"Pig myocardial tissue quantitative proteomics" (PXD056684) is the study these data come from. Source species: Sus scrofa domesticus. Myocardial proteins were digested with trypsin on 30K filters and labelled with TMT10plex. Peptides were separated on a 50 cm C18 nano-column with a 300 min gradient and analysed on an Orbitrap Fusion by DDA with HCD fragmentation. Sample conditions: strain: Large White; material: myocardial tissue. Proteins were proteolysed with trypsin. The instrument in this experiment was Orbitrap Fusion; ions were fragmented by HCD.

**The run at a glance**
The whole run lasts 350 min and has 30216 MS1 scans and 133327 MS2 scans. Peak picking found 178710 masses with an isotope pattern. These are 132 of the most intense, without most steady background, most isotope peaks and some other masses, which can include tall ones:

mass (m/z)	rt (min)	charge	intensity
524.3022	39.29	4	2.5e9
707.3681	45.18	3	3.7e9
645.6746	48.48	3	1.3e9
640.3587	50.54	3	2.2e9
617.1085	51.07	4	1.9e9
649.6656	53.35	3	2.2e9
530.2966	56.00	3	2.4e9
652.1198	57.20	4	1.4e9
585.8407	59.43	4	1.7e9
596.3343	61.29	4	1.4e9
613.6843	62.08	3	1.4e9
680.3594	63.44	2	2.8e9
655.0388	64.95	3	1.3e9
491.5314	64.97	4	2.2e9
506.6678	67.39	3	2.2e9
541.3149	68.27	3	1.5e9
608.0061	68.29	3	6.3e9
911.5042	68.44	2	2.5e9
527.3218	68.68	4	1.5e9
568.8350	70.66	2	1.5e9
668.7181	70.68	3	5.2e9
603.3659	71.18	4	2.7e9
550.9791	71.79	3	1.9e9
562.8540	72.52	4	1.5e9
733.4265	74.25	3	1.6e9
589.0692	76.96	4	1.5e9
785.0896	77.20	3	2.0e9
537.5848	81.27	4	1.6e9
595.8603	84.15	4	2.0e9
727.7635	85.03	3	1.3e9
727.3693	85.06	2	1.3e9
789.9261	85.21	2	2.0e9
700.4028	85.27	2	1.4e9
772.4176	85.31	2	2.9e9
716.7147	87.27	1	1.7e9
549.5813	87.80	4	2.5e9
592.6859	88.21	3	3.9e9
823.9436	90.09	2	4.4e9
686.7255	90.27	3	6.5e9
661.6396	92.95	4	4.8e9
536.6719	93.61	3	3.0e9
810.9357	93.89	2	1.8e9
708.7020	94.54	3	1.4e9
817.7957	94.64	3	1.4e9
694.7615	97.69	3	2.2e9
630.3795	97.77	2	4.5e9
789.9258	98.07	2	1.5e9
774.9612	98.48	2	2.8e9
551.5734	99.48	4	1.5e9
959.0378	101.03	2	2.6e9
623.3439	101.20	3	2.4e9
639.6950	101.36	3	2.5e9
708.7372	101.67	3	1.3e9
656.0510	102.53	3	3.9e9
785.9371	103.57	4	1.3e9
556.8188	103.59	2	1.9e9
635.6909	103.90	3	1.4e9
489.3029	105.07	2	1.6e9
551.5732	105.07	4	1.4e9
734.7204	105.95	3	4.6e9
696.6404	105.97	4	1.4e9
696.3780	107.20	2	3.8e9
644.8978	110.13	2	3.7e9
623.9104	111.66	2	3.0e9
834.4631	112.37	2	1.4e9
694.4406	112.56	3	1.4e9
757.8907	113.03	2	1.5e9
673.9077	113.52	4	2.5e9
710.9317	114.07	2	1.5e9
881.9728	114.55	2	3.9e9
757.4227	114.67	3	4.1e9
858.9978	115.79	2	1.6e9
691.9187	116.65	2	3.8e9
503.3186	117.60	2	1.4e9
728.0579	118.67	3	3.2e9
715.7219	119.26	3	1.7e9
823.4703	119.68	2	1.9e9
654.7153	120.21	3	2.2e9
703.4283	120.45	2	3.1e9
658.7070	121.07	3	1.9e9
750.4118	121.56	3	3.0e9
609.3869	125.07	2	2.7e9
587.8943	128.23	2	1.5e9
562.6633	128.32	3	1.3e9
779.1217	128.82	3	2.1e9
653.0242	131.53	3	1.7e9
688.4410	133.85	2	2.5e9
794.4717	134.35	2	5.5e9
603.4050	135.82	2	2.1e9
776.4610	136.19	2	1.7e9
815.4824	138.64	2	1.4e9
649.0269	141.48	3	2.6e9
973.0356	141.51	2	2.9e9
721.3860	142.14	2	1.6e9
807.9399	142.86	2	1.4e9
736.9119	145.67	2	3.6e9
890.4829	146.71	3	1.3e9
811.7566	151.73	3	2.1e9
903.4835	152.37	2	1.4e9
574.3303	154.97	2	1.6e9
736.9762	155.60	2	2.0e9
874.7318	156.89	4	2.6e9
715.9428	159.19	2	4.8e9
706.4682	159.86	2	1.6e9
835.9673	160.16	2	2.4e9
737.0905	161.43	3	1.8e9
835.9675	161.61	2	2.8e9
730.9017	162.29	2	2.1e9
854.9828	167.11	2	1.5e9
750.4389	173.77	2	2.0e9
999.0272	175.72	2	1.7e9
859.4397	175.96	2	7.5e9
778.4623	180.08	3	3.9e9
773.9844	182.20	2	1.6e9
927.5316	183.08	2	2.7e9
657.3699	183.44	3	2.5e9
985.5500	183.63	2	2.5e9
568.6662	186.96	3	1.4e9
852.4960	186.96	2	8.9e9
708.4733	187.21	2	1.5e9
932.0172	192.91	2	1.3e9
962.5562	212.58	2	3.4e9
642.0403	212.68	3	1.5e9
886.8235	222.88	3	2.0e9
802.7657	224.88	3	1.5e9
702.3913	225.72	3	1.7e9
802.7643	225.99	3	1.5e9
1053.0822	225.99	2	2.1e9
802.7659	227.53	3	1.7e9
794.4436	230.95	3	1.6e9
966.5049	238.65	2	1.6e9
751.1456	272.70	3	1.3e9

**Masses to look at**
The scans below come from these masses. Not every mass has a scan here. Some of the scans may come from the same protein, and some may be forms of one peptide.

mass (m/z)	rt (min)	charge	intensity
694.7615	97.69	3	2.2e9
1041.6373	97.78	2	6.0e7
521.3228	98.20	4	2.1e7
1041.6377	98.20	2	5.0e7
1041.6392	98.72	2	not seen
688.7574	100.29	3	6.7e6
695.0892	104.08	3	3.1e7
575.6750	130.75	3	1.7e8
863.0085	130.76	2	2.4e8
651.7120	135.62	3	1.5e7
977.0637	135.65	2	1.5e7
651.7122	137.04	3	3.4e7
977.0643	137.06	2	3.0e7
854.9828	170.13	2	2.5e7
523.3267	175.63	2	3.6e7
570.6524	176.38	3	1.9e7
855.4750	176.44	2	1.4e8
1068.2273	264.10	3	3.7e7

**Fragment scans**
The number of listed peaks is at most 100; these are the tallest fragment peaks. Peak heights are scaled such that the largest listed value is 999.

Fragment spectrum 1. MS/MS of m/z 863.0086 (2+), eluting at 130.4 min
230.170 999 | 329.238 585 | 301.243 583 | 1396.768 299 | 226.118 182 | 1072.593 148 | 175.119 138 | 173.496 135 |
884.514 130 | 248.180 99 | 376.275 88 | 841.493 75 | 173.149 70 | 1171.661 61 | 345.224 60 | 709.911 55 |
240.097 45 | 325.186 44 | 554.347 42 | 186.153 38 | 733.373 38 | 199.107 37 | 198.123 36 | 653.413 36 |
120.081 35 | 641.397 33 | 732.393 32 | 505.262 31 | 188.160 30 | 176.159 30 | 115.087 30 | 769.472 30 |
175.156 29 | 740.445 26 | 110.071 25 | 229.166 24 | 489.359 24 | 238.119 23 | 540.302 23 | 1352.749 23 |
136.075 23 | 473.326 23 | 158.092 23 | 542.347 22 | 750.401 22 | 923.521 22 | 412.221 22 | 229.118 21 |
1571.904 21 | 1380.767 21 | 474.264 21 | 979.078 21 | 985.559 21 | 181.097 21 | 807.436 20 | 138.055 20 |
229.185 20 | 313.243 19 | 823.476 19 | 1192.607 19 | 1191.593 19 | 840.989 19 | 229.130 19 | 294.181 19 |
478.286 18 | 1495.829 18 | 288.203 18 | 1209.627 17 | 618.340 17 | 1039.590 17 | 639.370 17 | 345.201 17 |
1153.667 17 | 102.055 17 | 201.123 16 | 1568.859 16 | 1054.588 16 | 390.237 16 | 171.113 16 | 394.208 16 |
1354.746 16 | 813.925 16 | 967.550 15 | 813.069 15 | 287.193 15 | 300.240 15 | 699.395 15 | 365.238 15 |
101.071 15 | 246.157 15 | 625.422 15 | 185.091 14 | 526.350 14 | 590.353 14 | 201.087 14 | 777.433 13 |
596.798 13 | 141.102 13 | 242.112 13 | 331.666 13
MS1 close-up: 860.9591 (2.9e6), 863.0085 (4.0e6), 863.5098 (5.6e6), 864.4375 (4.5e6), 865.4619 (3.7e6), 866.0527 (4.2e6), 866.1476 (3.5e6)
Marked peaks:
175.119 y1
246.157 y2
345.224 y3
474.264 y4
884.514 y8
985.559 y9
1072.593 y10
1171.661 y11
1396.768 y13
329.238 b1
554.347 b3
653.413 b4
740.445 b5
841.493 b6
1039.590 b8
158.092 y1-NH3
229.130 y2-NH3
967.550 y9-H2O
1054.588 y10-H2O
823.476 b6-H2O
301.243 a1
526.350 a3
625.422 a4
171.113 internal VA
181.097 internal TP-H2O
198.123 internal PQ-CO
199.107 internal TP
201.123 internal VE-CO
226.118 internal PQ
229.118 internal VE
325.186 internal PQV
540.302 internal PTLVE
639.370 internal PTLVEV
101.071 immonium Q
102.055 immonium E
230.170 intact tag
Best match: [TMT6plex]-VPQVSTPTLVEVAR, almost certain

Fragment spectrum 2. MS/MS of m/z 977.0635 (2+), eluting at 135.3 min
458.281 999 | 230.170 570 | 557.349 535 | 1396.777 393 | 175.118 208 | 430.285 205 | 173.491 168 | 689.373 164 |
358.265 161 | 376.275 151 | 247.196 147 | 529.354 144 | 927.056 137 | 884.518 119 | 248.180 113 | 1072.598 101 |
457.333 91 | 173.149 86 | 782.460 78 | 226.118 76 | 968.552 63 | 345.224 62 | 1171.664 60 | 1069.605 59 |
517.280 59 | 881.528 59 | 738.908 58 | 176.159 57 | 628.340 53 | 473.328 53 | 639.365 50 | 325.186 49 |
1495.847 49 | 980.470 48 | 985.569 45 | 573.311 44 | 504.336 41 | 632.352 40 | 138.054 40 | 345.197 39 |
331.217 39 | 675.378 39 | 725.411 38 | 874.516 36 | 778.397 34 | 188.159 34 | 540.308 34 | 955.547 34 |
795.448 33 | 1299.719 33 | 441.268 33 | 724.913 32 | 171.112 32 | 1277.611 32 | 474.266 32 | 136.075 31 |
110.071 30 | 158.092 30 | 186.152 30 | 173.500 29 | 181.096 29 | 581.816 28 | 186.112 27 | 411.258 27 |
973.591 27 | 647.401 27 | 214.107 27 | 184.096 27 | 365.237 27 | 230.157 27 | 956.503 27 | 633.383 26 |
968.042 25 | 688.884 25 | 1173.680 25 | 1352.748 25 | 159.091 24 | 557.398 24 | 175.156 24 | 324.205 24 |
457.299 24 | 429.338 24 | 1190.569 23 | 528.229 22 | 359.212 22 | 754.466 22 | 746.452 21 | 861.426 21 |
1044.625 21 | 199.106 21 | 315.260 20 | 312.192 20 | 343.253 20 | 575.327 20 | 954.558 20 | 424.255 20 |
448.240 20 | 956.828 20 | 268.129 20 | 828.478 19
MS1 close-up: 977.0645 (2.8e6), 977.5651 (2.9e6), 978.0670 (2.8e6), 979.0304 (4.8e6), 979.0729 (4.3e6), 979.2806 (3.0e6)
Against scan 1, this peptide measures about 228.11 Da heavier. Recurring here: that scan's y1, y3, y4, y8, y9, y10, y11 and y13. Shifted by that mass: that scan's b1 to 557.349 (b2 here), b3 to 782.460 (b4 here), b4 to 881.528 (b5 here), b5 to 968.552 (b6 here), b6 to 1069.605 (b7 here).
Marked peaks:
175.118 y1
345.224 y3
474.266 y4
884.518 y8
985.569 y9
1072.598 y10
1171.664 y11
1299.719 y12
1396.777 y13
1495.847 y14
458.281 b1
557.349 b2
782.460 b4
881.528 b5
968.552 b6
1069.605 b7
158.092 y1-NH3
430.285 a1
529.354 a2
754.466 a4
171.112 internal VA
181.096 internal TP-H2O
199.106 internal TP
226.118 internal PQ
312.192 internal PTL
325.186 internal VPQ
411.258 internal PTLV
424.255 internal VPQV
441.268 internal LVEV
230.170 intact tag
Best match: [TMT6plex]-K[Succinyl]VPQVSTPTLVEVAR, highly likely

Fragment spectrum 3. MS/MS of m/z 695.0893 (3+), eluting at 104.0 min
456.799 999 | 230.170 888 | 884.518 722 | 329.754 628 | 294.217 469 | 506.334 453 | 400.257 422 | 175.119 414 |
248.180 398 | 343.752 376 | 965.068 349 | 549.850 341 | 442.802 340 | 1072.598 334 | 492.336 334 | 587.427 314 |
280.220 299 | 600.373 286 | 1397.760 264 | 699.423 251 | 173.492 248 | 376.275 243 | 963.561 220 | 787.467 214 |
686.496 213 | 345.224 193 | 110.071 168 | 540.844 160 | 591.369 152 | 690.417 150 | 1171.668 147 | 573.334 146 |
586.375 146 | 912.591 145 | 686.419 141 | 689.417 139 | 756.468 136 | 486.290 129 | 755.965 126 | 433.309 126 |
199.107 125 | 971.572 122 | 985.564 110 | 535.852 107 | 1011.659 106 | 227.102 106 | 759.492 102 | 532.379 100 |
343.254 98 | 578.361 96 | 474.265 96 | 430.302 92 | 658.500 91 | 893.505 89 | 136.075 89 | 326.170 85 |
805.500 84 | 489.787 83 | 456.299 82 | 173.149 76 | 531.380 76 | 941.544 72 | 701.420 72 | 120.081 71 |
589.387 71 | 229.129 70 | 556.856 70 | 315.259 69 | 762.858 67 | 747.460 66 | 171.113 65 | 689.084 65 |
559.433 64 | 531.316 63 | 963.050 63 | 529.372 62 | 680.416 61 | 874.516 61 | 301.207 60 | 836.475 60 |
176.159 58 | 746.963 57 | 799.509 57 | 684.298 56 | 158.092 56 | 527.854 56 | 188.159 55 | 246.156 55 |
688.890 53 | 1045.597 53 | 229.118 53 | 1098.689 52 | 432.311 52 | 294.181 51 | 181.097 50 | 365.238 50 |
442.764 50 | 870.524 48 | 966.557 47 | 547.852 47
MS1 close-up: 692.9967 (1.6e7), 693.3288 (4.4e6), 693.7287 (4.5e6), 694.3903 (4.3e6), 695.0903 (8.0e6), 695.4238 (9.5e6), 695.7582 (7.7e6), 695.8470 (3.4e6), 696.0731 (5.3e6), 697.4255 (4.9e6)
Relative to scan 2, the neutral mass is about 130.13 Da heavier. The peaks in common include scan 2's y1, y3, y4, y8, y9, y10 and y11. Shifted by that mass: scan 2's b4 to 912.591, b5 to 1011.659, b6 to 1098.689.
Marked peaks:
175.119 y1
246.156 y2
345.224 y3
474.265 y4
573.334 y5
686.419 y6
787.467 y7
884.518 y8
442.764 y8++
985.564 y9
1072.598 y10
1171.668 y11
1397.760 y13
587.427 b1
294.217 b1++
686.496 b2
343.752 b2++
912.591 b4
456.799 b4++
1011.659 b5
506.334 b5++
1098.689 b6
549.850 b6++
600.373 b7++
699.423 b9++
755.965 b10++
805.500 b11++
158.092 y1-NH3
229.129 y2-NH3
540.844 b6-H2O++
591.369 b7-H2O++
690.417 b9-H2O++
746.963 b10-H2O++
559.433 a1
658.500 a2
689.084 parent-H2O+++
689.417 parent-NH3+++
171.113 internal VA
181.097 internal TP-H2O
199.107 internal TP
227.102 internal PQ[Deamidated]
229.118 internal Q[Deamidated]V
326.170 internal VPQ[Deamidated]
230.170 intact tag
747.460 b10-H2O++ isotope
756.468 b10++ isotope
Best match: [TMT6plex]-K[TMT6plex]VPQ[Deamidated]VSTPTLVEVAR, almost certain

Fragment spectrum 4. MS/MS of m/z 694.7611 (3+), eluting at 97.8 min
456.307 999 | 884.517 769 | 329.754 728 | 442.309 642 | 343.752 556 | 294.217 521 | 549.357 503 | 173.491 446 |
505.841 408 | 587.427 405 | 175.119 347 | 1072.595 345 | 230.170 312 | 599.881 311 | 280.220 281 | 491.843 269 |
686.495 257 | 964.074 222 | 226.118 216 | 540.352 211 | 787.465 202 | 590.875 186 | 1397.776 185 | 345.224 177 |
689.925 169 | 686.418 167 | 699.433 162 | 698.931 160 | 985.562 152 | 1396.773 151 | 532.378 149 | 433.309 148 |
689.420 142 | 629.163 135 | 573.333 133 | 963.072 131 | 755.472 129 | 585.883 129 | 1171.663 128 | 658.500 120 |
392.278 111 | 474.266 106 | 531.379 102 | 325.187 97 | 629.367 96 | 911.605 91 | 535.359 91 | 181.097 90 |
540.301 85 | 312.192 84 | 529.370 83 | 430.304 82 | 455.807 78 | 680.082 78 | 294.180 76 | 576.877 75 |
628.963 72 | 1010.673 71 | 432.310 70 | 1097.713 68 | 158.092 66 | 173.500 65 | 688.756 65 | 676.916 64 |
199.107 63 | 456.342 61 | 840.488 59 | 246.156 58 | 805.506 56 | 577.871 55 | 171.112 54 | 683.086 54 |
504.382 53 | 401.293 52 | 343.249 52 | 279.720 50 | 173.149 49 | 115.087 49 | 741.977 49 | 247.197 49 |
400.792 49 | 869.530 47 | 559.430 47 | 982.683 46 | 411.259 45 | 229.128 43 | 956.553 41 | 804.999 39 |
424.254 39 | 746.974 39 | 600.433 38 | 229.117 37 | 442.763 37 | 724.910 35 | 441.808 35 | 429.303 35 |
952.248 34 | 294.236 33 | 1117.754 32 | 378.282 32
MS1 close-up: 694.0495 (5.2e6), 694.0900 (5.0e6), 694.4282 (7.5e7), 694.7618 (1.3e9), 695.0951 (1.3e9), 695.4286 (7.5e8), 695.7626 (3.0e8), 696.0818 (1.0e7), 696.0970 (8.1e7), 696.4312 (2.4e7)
Relative to scan 3, this peptide measures about 0.98 Da lighter. The peaks in common include that scan's y5, y6, y7, y8, y8++, y9, y10 and y11. Moved by the same mass, divided by the ion's charge: scan 3's b4 to 911.605, b4++ to 456.307, b5 to 1010.673, b5++ to 505.841, b6 to 1097.713.
Marked peaks:
175.119 y1
246.156 y2
345.224 y3
474.266 y4
573.333 y5
686.418 y6
787.465 y7
884.517 y8
442.763 y8++
985.562 y9
1072.595 y10
1171.663 y11
1396.773 y13
587.427 b1
294.217 b1++
686.495 b2
343.752 b2++
392.278 b3++
911.605 b4
456.307 b4++
1010.673 b5
505.841 b5++
1097.713 b6
549.357 b6++
599.881 b7++
698.931 b9++
755.472 b10++
869.530 b12++
158.092 y1-NH3
229.128 y2-NH3
540.352 b6-H2O++
590.875 b7-H2O++
689.925 b9-H2O++
559.430 a1
658.500 a2
982.683 a5
688.756 parent-H2O+++
171.112 internal VA
181.097 internal TP-H2O
199.107 internal TP
226.118 internal PQ
229.117 internal VE
294.180 internal PTL-H2O
312.192 internal PTL
325.187 internal VPQ
411.259 internal PTLV
424.254 internal VPQV
540.301 internal PTLVE
230.170 intact tag
699.433 b9++ isotope
1397.776 y13 isotope
Best match: [TMT6plex]-K[TMT6plex]VPQVSTPTLVEVAR, almost certain

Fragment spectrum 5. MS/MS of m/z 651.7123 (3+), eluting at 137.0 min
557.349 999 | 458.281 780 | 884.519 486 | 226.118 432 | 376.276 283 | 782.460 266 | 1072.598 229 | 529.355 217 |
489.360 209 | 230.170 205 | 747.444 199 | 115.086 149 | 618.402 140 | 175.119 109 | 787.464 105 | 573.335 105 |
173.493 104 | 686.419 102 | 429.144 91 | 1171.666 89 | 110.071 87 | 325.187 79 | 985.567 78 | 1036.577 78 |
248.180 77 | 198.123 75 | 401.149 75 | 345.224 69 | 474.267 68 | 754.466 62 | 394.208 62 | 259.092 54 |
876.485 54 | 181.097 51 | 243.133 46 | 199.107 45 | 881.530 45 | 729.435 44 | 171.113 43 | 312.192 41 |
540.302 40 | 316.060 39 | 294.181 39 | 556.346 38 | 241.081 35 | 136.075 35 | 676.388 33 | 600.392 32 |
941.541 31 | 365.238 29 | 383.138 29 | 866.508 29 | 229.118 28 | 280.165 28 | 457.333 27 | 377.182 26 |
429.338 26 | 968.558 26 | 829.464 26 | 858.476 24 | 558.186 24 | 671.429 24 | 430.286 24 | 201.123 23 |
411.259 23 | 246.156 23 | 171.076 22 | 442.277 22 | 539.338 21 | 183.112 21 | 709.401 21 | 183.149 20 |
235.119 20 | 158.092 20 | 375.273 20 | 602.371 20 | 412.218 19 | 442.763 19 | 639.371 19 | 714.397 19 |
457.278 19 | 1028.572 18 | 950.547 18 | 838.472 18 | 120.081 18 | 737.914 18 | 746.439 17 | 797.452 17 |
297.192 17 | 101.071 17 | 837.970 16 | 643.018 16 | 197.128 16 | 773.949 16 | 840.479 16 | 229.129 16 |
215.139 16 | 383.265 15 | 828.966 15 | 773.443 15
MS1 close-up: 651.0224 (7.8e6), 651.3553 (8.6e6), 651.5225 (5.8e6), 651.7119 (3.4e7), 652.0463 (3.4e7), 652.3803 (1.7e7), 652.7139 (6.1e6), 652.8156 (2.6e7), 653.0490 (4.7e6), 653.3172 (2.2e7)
Same neutral mass as scan 2, at another charge, but 2 min later. The peaks in common include scan 2's b6, y1, y3, y4, y8, y9, y10 and y11.
Marked peaks:
175.119 y1
246.156 y2
345.224 y3
474.267 y4
573.335 y5
686.419 y6
787.464 y7
884.519 y8
442.763 y8++
985.567 y9
1072.598 y10
1171.666 y11
458.281 b1
557.349 b2
782.460 b4
881.530 b5
968.558 b6
158.092 y1-NH3
229.129 y2-NH3
866.508 y8-H2O
539.338 b2-H2O
950.547 b6-H2O
430.286 a1
529.355 a2
754.466 a4
171.113 internal VA
181.097 internal TP-H2O
197.128 internal VP
198.123 internal PQ-CO
199.107 internal TP
201.123 internal VE-CO
215.139 internal TL
226.118 internal PQ
229.118 internal VE
294.181 internal PTL-H2O
312.192 internal PTL
325.187 internal VPQ
411.259 internal PTLV
412.218 internal PQVS
540.302 internal PTLVE
639.371 internal PTLVEV
101.071 immonium Q
230.170 intact tag
Best match: [TMT6plex]-K[Succinyl]VPQVSTPTLVEVAR, highly likely

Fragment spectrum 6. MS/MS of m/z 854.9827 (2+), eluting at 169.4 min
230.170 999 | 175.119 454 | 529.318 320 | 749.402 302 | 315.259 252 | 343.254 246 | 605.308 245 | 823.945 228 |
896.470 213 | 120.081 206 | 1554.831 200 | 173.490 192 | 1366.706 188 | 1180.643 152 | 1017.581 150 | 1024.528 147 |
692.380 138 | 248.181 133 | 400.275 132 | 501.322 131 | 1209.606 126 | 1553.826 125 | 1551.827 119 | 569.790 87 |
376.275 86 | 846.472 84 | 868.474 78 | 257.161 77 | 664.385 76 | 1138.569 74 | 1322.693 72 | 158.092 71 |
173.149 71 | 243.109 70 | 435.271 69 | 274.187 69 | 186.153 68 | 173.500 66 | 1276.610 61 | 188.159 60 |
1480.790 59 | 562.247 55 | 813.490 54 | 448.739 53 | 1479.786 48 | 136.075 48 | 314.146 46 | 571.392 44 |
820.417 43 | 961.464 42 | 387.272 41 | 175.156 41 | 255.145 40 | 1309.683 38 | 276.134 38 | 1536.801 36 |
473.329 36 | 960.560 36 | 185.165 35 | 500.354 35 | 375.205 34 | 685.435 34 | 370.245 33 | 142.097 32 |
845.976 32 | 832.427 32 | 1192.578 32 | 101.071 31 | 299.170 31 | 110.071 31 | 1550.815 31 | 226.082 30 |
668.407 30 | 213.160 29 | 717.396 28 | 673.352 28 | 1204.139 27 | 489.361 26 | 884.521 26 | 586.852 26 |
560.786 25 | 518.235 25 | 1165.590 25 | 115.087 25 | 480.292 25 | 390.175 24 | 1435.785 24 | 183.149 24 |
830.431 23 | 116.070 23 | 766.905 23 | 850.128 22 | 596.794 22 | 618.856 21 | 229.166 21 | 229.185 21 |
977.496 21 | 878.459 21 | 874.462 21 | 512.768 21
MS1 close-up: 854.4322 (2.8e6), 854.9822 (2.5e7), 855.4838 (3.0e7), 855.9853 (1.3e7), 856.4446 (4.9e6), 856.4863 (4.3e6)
Marked peaks:
175.119 y1
274.187 y2
387.272 y3
500.354 y4
571.392 y5
685.435 y6
813.490 y7
960.560 y8
1017.581 y9
1180.643 y10
1309.683 y11
1366.706 y12
343.254 b1
400.275 b2
529.318 b3
692.380 b4
749.402 b5
896.470 b6
1024.528 b7
1138.569 b8
1209.606 b9
1322.693 b10
1435.785 b11
158.092 y1-NH3
257.161 y2-NH3
370.245 y3-NH3
668.407 y6-NH3
878.459 b6-H2O
1192.578 b9-NH3
315.259 a1
501.322 a3
664.385 a4
868.474 a6
845.976 parent-H2O++
846.472 parent-NH3++
185.165 internal IV-CO
213.160 internal IV
243.109 internal QN
276.134 internal FQ
299.170 internal NAL
314.146 internal QNA
390.175 internal FQN
101.071 immonium Q
120.081 immonium F
136.075 immonium Y
230.170 intact tag
Best match: [TMT6plex]-LGEYGFQNALIVR, almost certain

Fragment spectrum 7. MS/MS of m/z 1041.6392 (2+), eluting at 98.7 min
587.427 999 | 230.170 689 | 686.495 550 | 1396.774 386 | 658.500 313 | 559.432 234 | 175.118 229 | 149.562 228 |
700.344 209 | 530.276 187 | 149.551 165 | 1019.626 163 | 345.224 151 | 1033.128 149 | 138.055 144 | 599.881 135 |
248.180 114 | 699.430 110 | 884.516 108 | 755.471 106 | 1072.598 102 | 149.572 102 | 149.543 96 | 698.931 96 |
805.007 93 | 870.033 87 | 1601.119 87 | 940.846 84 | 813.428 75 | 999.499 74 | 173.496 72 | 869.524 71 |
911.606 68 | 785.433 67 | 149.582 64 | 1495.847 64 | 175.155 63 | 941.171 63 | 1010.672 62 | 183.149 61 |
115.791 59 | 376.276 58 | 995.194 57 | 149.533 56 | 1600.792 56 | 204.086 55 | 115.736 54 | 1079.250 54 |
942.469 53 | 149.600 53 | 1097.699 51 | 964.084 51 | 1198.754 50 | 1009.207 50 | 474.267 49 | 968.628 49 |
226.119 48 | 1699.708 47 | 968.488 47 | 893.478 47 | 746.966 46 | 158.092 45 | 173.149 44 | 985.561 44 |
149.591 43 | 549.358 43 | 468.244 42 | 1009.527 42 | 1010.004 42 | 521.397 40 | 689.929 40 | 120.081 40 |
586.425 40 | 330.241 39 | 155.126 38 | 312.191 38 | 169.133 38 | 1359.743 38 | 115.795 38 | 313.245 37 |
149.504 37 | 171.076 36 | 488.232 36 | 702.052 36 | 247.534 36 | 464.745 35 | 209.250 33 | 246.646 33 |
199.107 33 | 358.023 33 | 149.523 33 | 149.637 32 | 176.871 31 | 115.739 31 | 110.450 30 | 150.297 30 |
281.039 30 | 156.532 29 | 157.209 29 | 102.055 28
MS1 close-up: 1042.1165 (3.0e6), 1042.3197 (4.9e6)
The same neutral mass as scan 4, in a different charge state. Recurring here: that scan's b12++, y1, y3, y4, y8, y9, y10 and y13.
Marked peaks:
175.118 y1
345.224 y3
474.267 y4
884.516 y8
985.561 y9
1072.598 y10
1396.774 y13
1495.847 y14
587.427 b1
686.495 b2
911.606 b4
1010.672 b5
1097.699 b6
1198.754 b7
599.881 b7++
698.931 b9++
755.471 b10++
805.007 b11++
869.524 b12++
158.092 y1-NH3
689.929 b9-H2O++
746.966 b10-NH3++
559.432 a1
658.500 a2
1033.128 parent-NH3++
199.107 internal TP
226.119 internal PQ
312.191 internal PTL
102.055 immonium E
230.170 intact tag
699.430 b9++ isotope
870.033 b12++ isotope
Best match: [TMT6plex]-K[TMT6plex]VPQVSTPTLVEVAR, almost certain

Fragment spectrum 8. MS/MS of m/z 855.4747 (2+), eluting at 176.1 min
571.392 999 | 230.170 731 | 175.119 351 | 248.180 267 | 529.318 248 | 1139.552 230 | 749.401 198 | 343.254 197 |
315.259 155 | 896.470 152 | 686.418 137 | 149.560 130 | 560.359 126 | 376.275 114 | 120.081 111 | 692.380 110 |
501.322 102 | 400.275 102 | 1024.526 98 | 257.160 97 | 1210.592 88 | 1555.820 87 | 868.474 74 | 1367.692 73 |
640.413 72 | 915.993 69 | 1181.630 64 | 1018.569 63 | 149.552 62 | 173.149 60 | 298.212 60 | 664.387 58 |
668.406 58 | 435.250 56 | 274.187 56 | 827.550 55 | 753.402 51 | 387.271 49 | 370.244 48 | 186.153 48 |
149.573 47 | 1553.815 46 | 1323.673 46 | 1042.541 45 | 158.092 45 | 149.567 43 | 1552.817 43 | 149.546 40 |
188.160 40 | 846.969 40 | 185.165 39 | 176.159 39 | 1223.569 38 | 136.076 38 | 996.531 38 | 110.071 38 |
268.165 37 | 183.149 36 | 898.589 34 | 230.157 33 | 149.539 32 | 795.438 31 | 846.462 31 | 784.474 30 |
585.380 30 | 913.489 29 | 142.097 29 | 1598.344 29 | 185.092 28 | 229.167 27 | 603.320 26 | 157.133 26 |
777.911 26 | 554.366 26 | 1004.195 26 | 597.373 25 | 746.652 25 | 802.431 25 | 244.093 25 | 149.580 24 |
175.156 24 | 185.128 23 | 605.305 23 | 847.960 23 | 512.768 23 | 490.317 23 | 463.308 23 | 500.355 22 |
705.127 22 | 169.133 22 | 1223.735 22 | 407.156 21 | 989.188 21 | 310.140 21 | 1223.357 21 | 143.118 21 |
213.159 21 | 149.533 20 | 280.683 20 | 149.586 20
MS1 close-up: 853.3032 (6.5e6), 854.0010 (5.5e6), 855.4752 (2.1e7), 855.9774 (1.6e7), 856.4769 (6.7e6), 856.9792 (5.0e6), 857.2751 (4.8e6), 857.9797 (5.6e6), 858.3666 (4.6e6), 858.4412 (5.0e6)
Relative to scan 6, the neutral mass is about 0.98 Da heavier. Recurring here: scan 6's b5, b6, b7, y1, y2, y3, y4 and y5. Moved by the same mass: scan 6's b8 to 1139.552, b9 to 1210.592, b10 to 1323.673, y6 to 686.418, y9 to 1018.569.
Marked peaks:
175.119 y1
274.187 y2
387.271 y3
500.355 y4
571.392 y5
686.418 y6
1018.569 y9
1181.630 y10
1367.692 y12
343.254 b1
400.275 b2
529.318 b3
692.380 b4
749.401 b5
896.470 b6
1024.526 b7
1139.552 b8
1210.592 b9
1323.673 b10
158.092 y1-NH3
257.160 y2-NH3
370.244 y3-NH3
554.366 y5-NH3
315.259 a1
501.322 a3
664.387 a4
868.474 a6
996.531 a7
846.462 parent-H2O++
157.133 internal AL-CO
185.128 internal AL
185.165 internal IV-CO
213.159 internal IV
244.093 internal QN[Deamidated]
298.212 internal ALI
407.156 internal GEYG
120.081 immonium F
136.076 immonium Y
230.170 intact tag
846.969 parent-H2O++ isotope
Best match: [TMT6plex]-LGEYGFQN[Deamidated]ALIVR, almost certain

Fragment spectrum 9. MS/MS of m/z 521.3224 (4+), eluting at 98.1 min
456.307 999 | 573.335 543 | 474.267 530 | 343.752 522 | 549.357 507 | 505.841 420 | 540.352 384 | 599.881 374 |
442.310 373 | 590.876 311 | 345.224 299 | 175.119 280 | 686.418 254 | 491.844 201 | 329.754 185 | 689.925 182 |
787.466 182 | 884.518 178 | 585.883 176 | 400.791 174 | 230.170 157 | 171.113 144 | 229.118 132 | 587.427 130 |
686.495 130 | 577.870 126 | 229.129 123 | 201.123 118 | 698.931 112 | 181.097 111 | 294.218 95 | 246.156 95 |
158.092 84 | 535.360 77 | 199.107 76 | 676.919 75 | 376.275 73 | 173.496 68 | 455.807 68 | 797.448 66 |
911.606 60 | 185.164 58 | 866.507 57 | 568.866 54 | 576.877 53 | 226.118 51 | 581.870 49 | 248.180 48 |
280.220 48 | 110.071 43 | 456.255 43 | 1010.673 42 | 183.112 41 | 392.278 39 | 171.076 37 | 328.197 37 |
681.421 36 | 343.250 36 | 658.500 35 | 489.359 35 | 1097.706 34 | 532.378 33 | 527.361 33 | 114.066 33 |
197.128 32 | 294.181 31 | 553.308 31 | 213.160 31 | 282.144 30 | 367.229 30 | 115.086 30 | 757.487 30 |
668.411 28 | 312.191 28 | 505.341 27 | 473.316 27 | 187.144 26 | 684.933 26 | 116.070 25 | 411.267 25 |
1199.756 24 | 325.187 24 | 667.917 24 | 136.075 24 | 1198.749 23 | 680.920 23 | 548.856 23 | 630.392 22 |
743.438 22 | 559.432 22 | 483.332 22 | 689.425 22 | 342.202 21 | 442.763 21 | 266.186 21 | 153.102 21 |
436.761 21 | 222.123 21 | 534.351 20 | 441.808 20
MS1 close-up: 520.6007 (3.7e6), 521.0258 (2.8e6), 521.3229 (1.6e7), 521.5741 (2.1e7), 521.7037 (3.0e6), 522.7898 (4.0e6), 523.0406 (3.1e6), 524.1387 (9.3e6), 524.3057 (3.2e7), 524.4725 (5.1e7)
Same neutral mass as scan 4, in a different charge state and at about the same time. The peaks in common include that scan's y2, y3, y4, y5, y6, y7, y8 and y8++.
Marked peaks:
175.119 y1
246.156 y2
345.224 y3
474.267 y4
573.335 y5
686.418 y6
787.466 y7
884.518 y8
442.763 y8++
587.427 b1
294.218 b1++
686.495 b2
343.752 b2++
392.278 b3++
911.606 b4
456.307 b4++
1010.673 b5
505.841 b5++
1097.706 b6
549.357 b6++
1198.749 b7
599.881 b7++
698.931 b9++
158.092 y1-NH3
229.129 y2-NH3
328.197 y3-NH3
456.255 y4-H2O
668.411 y6-H2O
866.507 y8-H2O
540.352 b6-H2O++
590.876 b7-H2O++
689.925 b9-H2O++
559.432 a1
658.500 a2
171.113 internal VA
181.097 internal TP-H2O
185.164 internal LV-CO
197.128 internal VP
199.107 internal TP
201.123 internal VE-CO
213.160 internal LV
226.118 internal PQ
229.118 internal VE
294.181 internal PTL-H2O
312.191 internal PTL
325.187 internal VPQ
342.202 internal LVE
230.170 intact tag
1199.756 b7 isotope
Best match: [TMT6plex]-K[TMT6plex]VPQVSTPTLVEVAR, almost certain

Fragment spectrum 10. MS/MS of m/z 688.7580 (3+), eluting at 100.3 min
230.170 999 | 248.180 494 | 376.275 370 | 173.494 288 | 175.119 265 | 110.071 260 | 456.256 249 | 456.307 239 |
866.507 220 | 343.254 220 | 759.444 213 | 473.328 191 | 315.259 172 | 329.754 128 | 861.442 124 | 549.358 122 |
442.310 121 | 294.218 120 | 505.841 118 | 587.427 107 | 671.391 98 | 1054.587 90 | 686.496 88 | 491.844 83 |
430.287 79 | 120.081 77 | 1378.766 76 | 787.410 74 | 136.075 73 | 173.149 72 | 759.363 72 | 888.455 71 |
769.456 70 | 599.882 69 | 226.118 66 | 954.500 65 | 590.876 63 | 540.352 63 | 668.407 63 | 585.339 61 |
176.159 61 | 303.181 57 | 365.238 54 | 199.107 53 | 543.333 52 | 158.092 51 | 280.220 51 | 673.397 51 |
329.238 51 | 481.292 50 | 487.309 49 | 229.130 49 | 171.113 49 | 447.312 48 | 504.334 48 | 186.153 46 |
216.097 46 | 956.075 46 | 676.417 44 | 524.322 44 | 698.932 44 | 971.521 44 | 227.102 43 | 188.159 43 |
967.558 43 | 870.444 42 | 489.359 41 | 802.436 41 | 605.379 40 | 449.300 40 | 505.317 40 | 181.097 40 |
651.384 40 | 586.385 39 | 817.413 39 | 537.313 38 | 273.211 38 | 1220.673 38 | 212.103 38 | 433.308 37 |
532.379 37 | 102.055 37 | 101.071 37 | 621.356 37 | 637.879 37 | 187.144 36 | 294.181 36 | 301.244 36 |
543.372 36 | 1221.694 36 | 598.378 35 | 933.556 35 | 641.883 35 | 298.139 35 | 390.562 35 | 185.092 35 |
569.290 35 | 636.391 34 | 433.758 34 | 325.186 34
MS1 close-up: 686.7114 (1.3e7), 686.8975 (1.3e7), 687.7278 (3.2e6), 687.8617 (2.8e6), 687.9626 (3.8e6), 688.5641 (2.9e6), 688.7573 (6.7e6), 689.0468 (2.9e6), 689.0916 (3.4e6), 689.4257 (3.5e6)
Relative to scan 9, this peptide measures about 18.01 Da lighter. The peaks in common include that scan's b1++, b2, b4++, b5++, b6++, b7++, b9++ and y1. Shifted by that mass, divided by the ion's charge: scan 9's y4 to 456.256, y6 to 668.407, y7 to 769.456, y8 to 866.507, y8++ to 433.758.
Marked peaks:
175.119 y1
456.256 y4
668.407 y6
769.456 y7
866.507 y8
433.758 y8++
967.558 y9
1054.587 y10
1378.766 y13
587.427 b1
294.218 b1++
686.496 b2
456.307 b4++
505.841 b5++
549.358 b6++
599.882 b7++
698.932 b9++
158.092 y1-NH3
229.130 y2-NH3
537.313 y5-H2O
651.384 y6-NH3
540.352 b6-H2O++
590.876 b7-H2O++
325.186 internal VPQ
621.356 internal PTLVE[Dehydrated]V
101.071 immonium Q
230.170 intact tag
Best match: [TMT6plex]-K[TMT6plex]VPQVSTPTLVE[Dehydrated]VAR, highly likely

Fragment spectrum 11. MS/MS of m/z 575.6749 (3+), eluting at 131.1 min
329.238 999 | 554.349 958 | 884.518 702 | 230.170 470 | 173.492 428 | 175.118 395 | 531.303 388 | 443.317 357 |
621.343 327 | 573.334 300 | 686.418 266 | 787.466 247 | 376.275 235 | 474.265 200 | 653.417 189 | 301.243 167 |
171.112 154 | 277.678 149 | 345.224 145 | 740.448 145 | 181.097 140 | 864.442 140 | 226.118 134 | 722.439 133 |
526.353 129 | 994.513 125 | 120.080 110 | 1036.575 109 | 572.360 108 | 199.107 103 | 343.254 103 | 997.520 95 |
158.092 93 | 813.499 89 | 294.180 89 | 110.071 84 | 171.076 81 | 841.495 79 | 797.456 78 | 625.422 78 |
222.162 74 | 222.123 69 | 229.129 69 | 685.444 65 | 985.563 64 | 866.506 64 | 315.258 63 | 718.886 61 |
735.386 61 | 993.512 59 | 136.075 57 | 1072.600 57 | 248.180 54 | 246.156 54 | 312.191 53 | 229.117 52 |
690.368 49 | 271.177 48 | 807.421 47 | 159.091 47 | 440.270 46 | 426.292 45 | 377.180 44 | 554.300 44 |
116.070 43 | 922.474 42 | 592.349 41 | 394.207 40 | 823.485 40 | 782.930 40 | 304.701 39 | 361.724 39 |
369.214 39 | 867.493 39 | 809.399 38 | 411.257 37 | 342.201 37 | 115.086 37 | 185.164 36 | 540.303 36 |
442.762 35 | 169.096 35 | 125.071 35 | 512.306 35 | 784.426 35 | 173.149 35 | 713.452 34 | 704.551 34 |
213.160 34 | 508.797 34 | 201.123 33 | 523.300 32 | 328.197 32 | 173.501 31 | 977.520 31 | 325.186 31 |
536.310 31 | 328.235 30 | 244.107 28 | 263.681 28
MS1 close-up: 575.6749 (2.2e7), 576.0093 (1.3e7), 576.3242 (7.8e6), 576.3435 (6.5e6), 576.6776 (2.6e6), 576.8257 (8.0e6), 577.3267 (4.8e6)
Same neutral mass as scan 1, at another charge. The peaks in common include that scan's b6, y1, y2, y3, y4, y8, y9 and y10.
Marked peaks:
175.118 y1
246.156 y2
345.224 y3
474.265 y4
573.334 y5
686.418 y6
787.466 y7
884.518 y8
442.762 y8++
985.563 y9
1072.600 y10
329.238 b1
426.292 b2
554.349 b3
653.417 b4
740.448 b5
841.495 b6
158.092 y1-NH3
229.129 y2-NH3
328.197 y3-NH3
866.506 y8-H2O
867.493 y8-NH3
722.439 b5-H2O
823.485 b6-H2O
301.243 a1
526.353 a3
625.422 a4
171.112 internal VA
181.097 internal TP-H2O
185.164 internal LV-CO
199.107 internal TP
201.123 internal VE-CO
213.160 internal LV
226.118 internal PQ
229.117 internal VE
294.180 internal PTL-H2O
312.191 internal PTL
325.186 internal PQV
342.201 internal LVE
411.257 internal PTLV
540.303 internal PTLVE
230.170 intact tag
Best match: [TMT6plex]-VPQVSTPTLVEVAR, almost certain
Apparently also in the isolation window: [TMT6plex]-AITGIQAFTTDK[TMT6plex], charge 3, m/z 575.34; its peaks: y1 376.275, b4 572.360, y3 592.349, b5 685.444, b6 813.499

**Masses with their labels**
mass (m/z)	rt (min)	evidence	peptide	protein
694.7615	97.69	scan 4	[TMT6plex]-K[TMT6plex]VPQVSTPTLVEVAR	ALB
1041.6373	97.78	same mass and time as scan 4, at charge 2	[TMT6plex]-K[TMT6plex]VPQVSTPTLVEVAR	ALB
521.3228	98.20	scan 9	[TMT6plex]-K[TMT6plex]VPQVSTPTLVEVAR	ALB
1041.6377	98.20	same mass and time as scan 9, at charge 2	[TMT6plex]-K[TMT6plex]VPQVSTPTLVEVAR	ALB
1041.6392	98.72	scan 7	[TMT6plex]-K[TMT6plex]VPQVSTPTLVEVAR	ALB
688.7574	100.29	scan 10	[TMT6plex]-K[TMT6plex]VPQVSTPTLVE[Dehydrated]VAR	ALB
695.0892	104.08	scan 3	[TMT6plex]-K[TMT6plex]VPQ[Deamidated]VSTPTLVEVAR	ALB
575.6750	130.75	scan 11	[TMT6plex]-VPQVSTPTLVEVAR	ALB
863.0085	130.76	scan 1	[TMT6plex]-VPQVSTPTLVEVAR	ALB
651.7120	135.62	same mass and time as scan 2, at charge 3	[TMT6plex]-K[Succinyl]VPQVSTPTLVEVAR	ALB
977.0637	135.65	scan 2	[TMT6plex]-K[Succinyl]VPQVSTPTLVEVAR	ALB
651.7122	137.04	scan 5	[TMT6plex]-K[Succinyl]VPQVSTPTLVEVAR	ALB
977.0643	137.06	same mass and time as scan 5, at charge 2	[TMT6plex]-K[Succinyl]VPQVSTPTLVEVAR	ALB
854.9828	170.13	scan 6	[TMT6plex]-LGEYGFQNALIVR	ALB
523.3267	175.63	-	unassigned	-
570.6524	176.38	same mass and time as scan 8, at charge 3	[TMT6plex]-LGEYGFQN[Deamidated]ALIVR	ALB
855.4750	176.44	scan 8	[TMT6plex]-LGEYGFQN[Deamidated]ALIVR	ALB
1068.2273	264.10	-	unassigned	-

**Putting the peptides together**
- Scans 1, 2, 3, 4, 5, 6, 7, 8, 9, 10 and 11: 3 peptides of Albumin (ALB, P08835). These scans cover residues 421-433 and 437-451 of its 607 residues.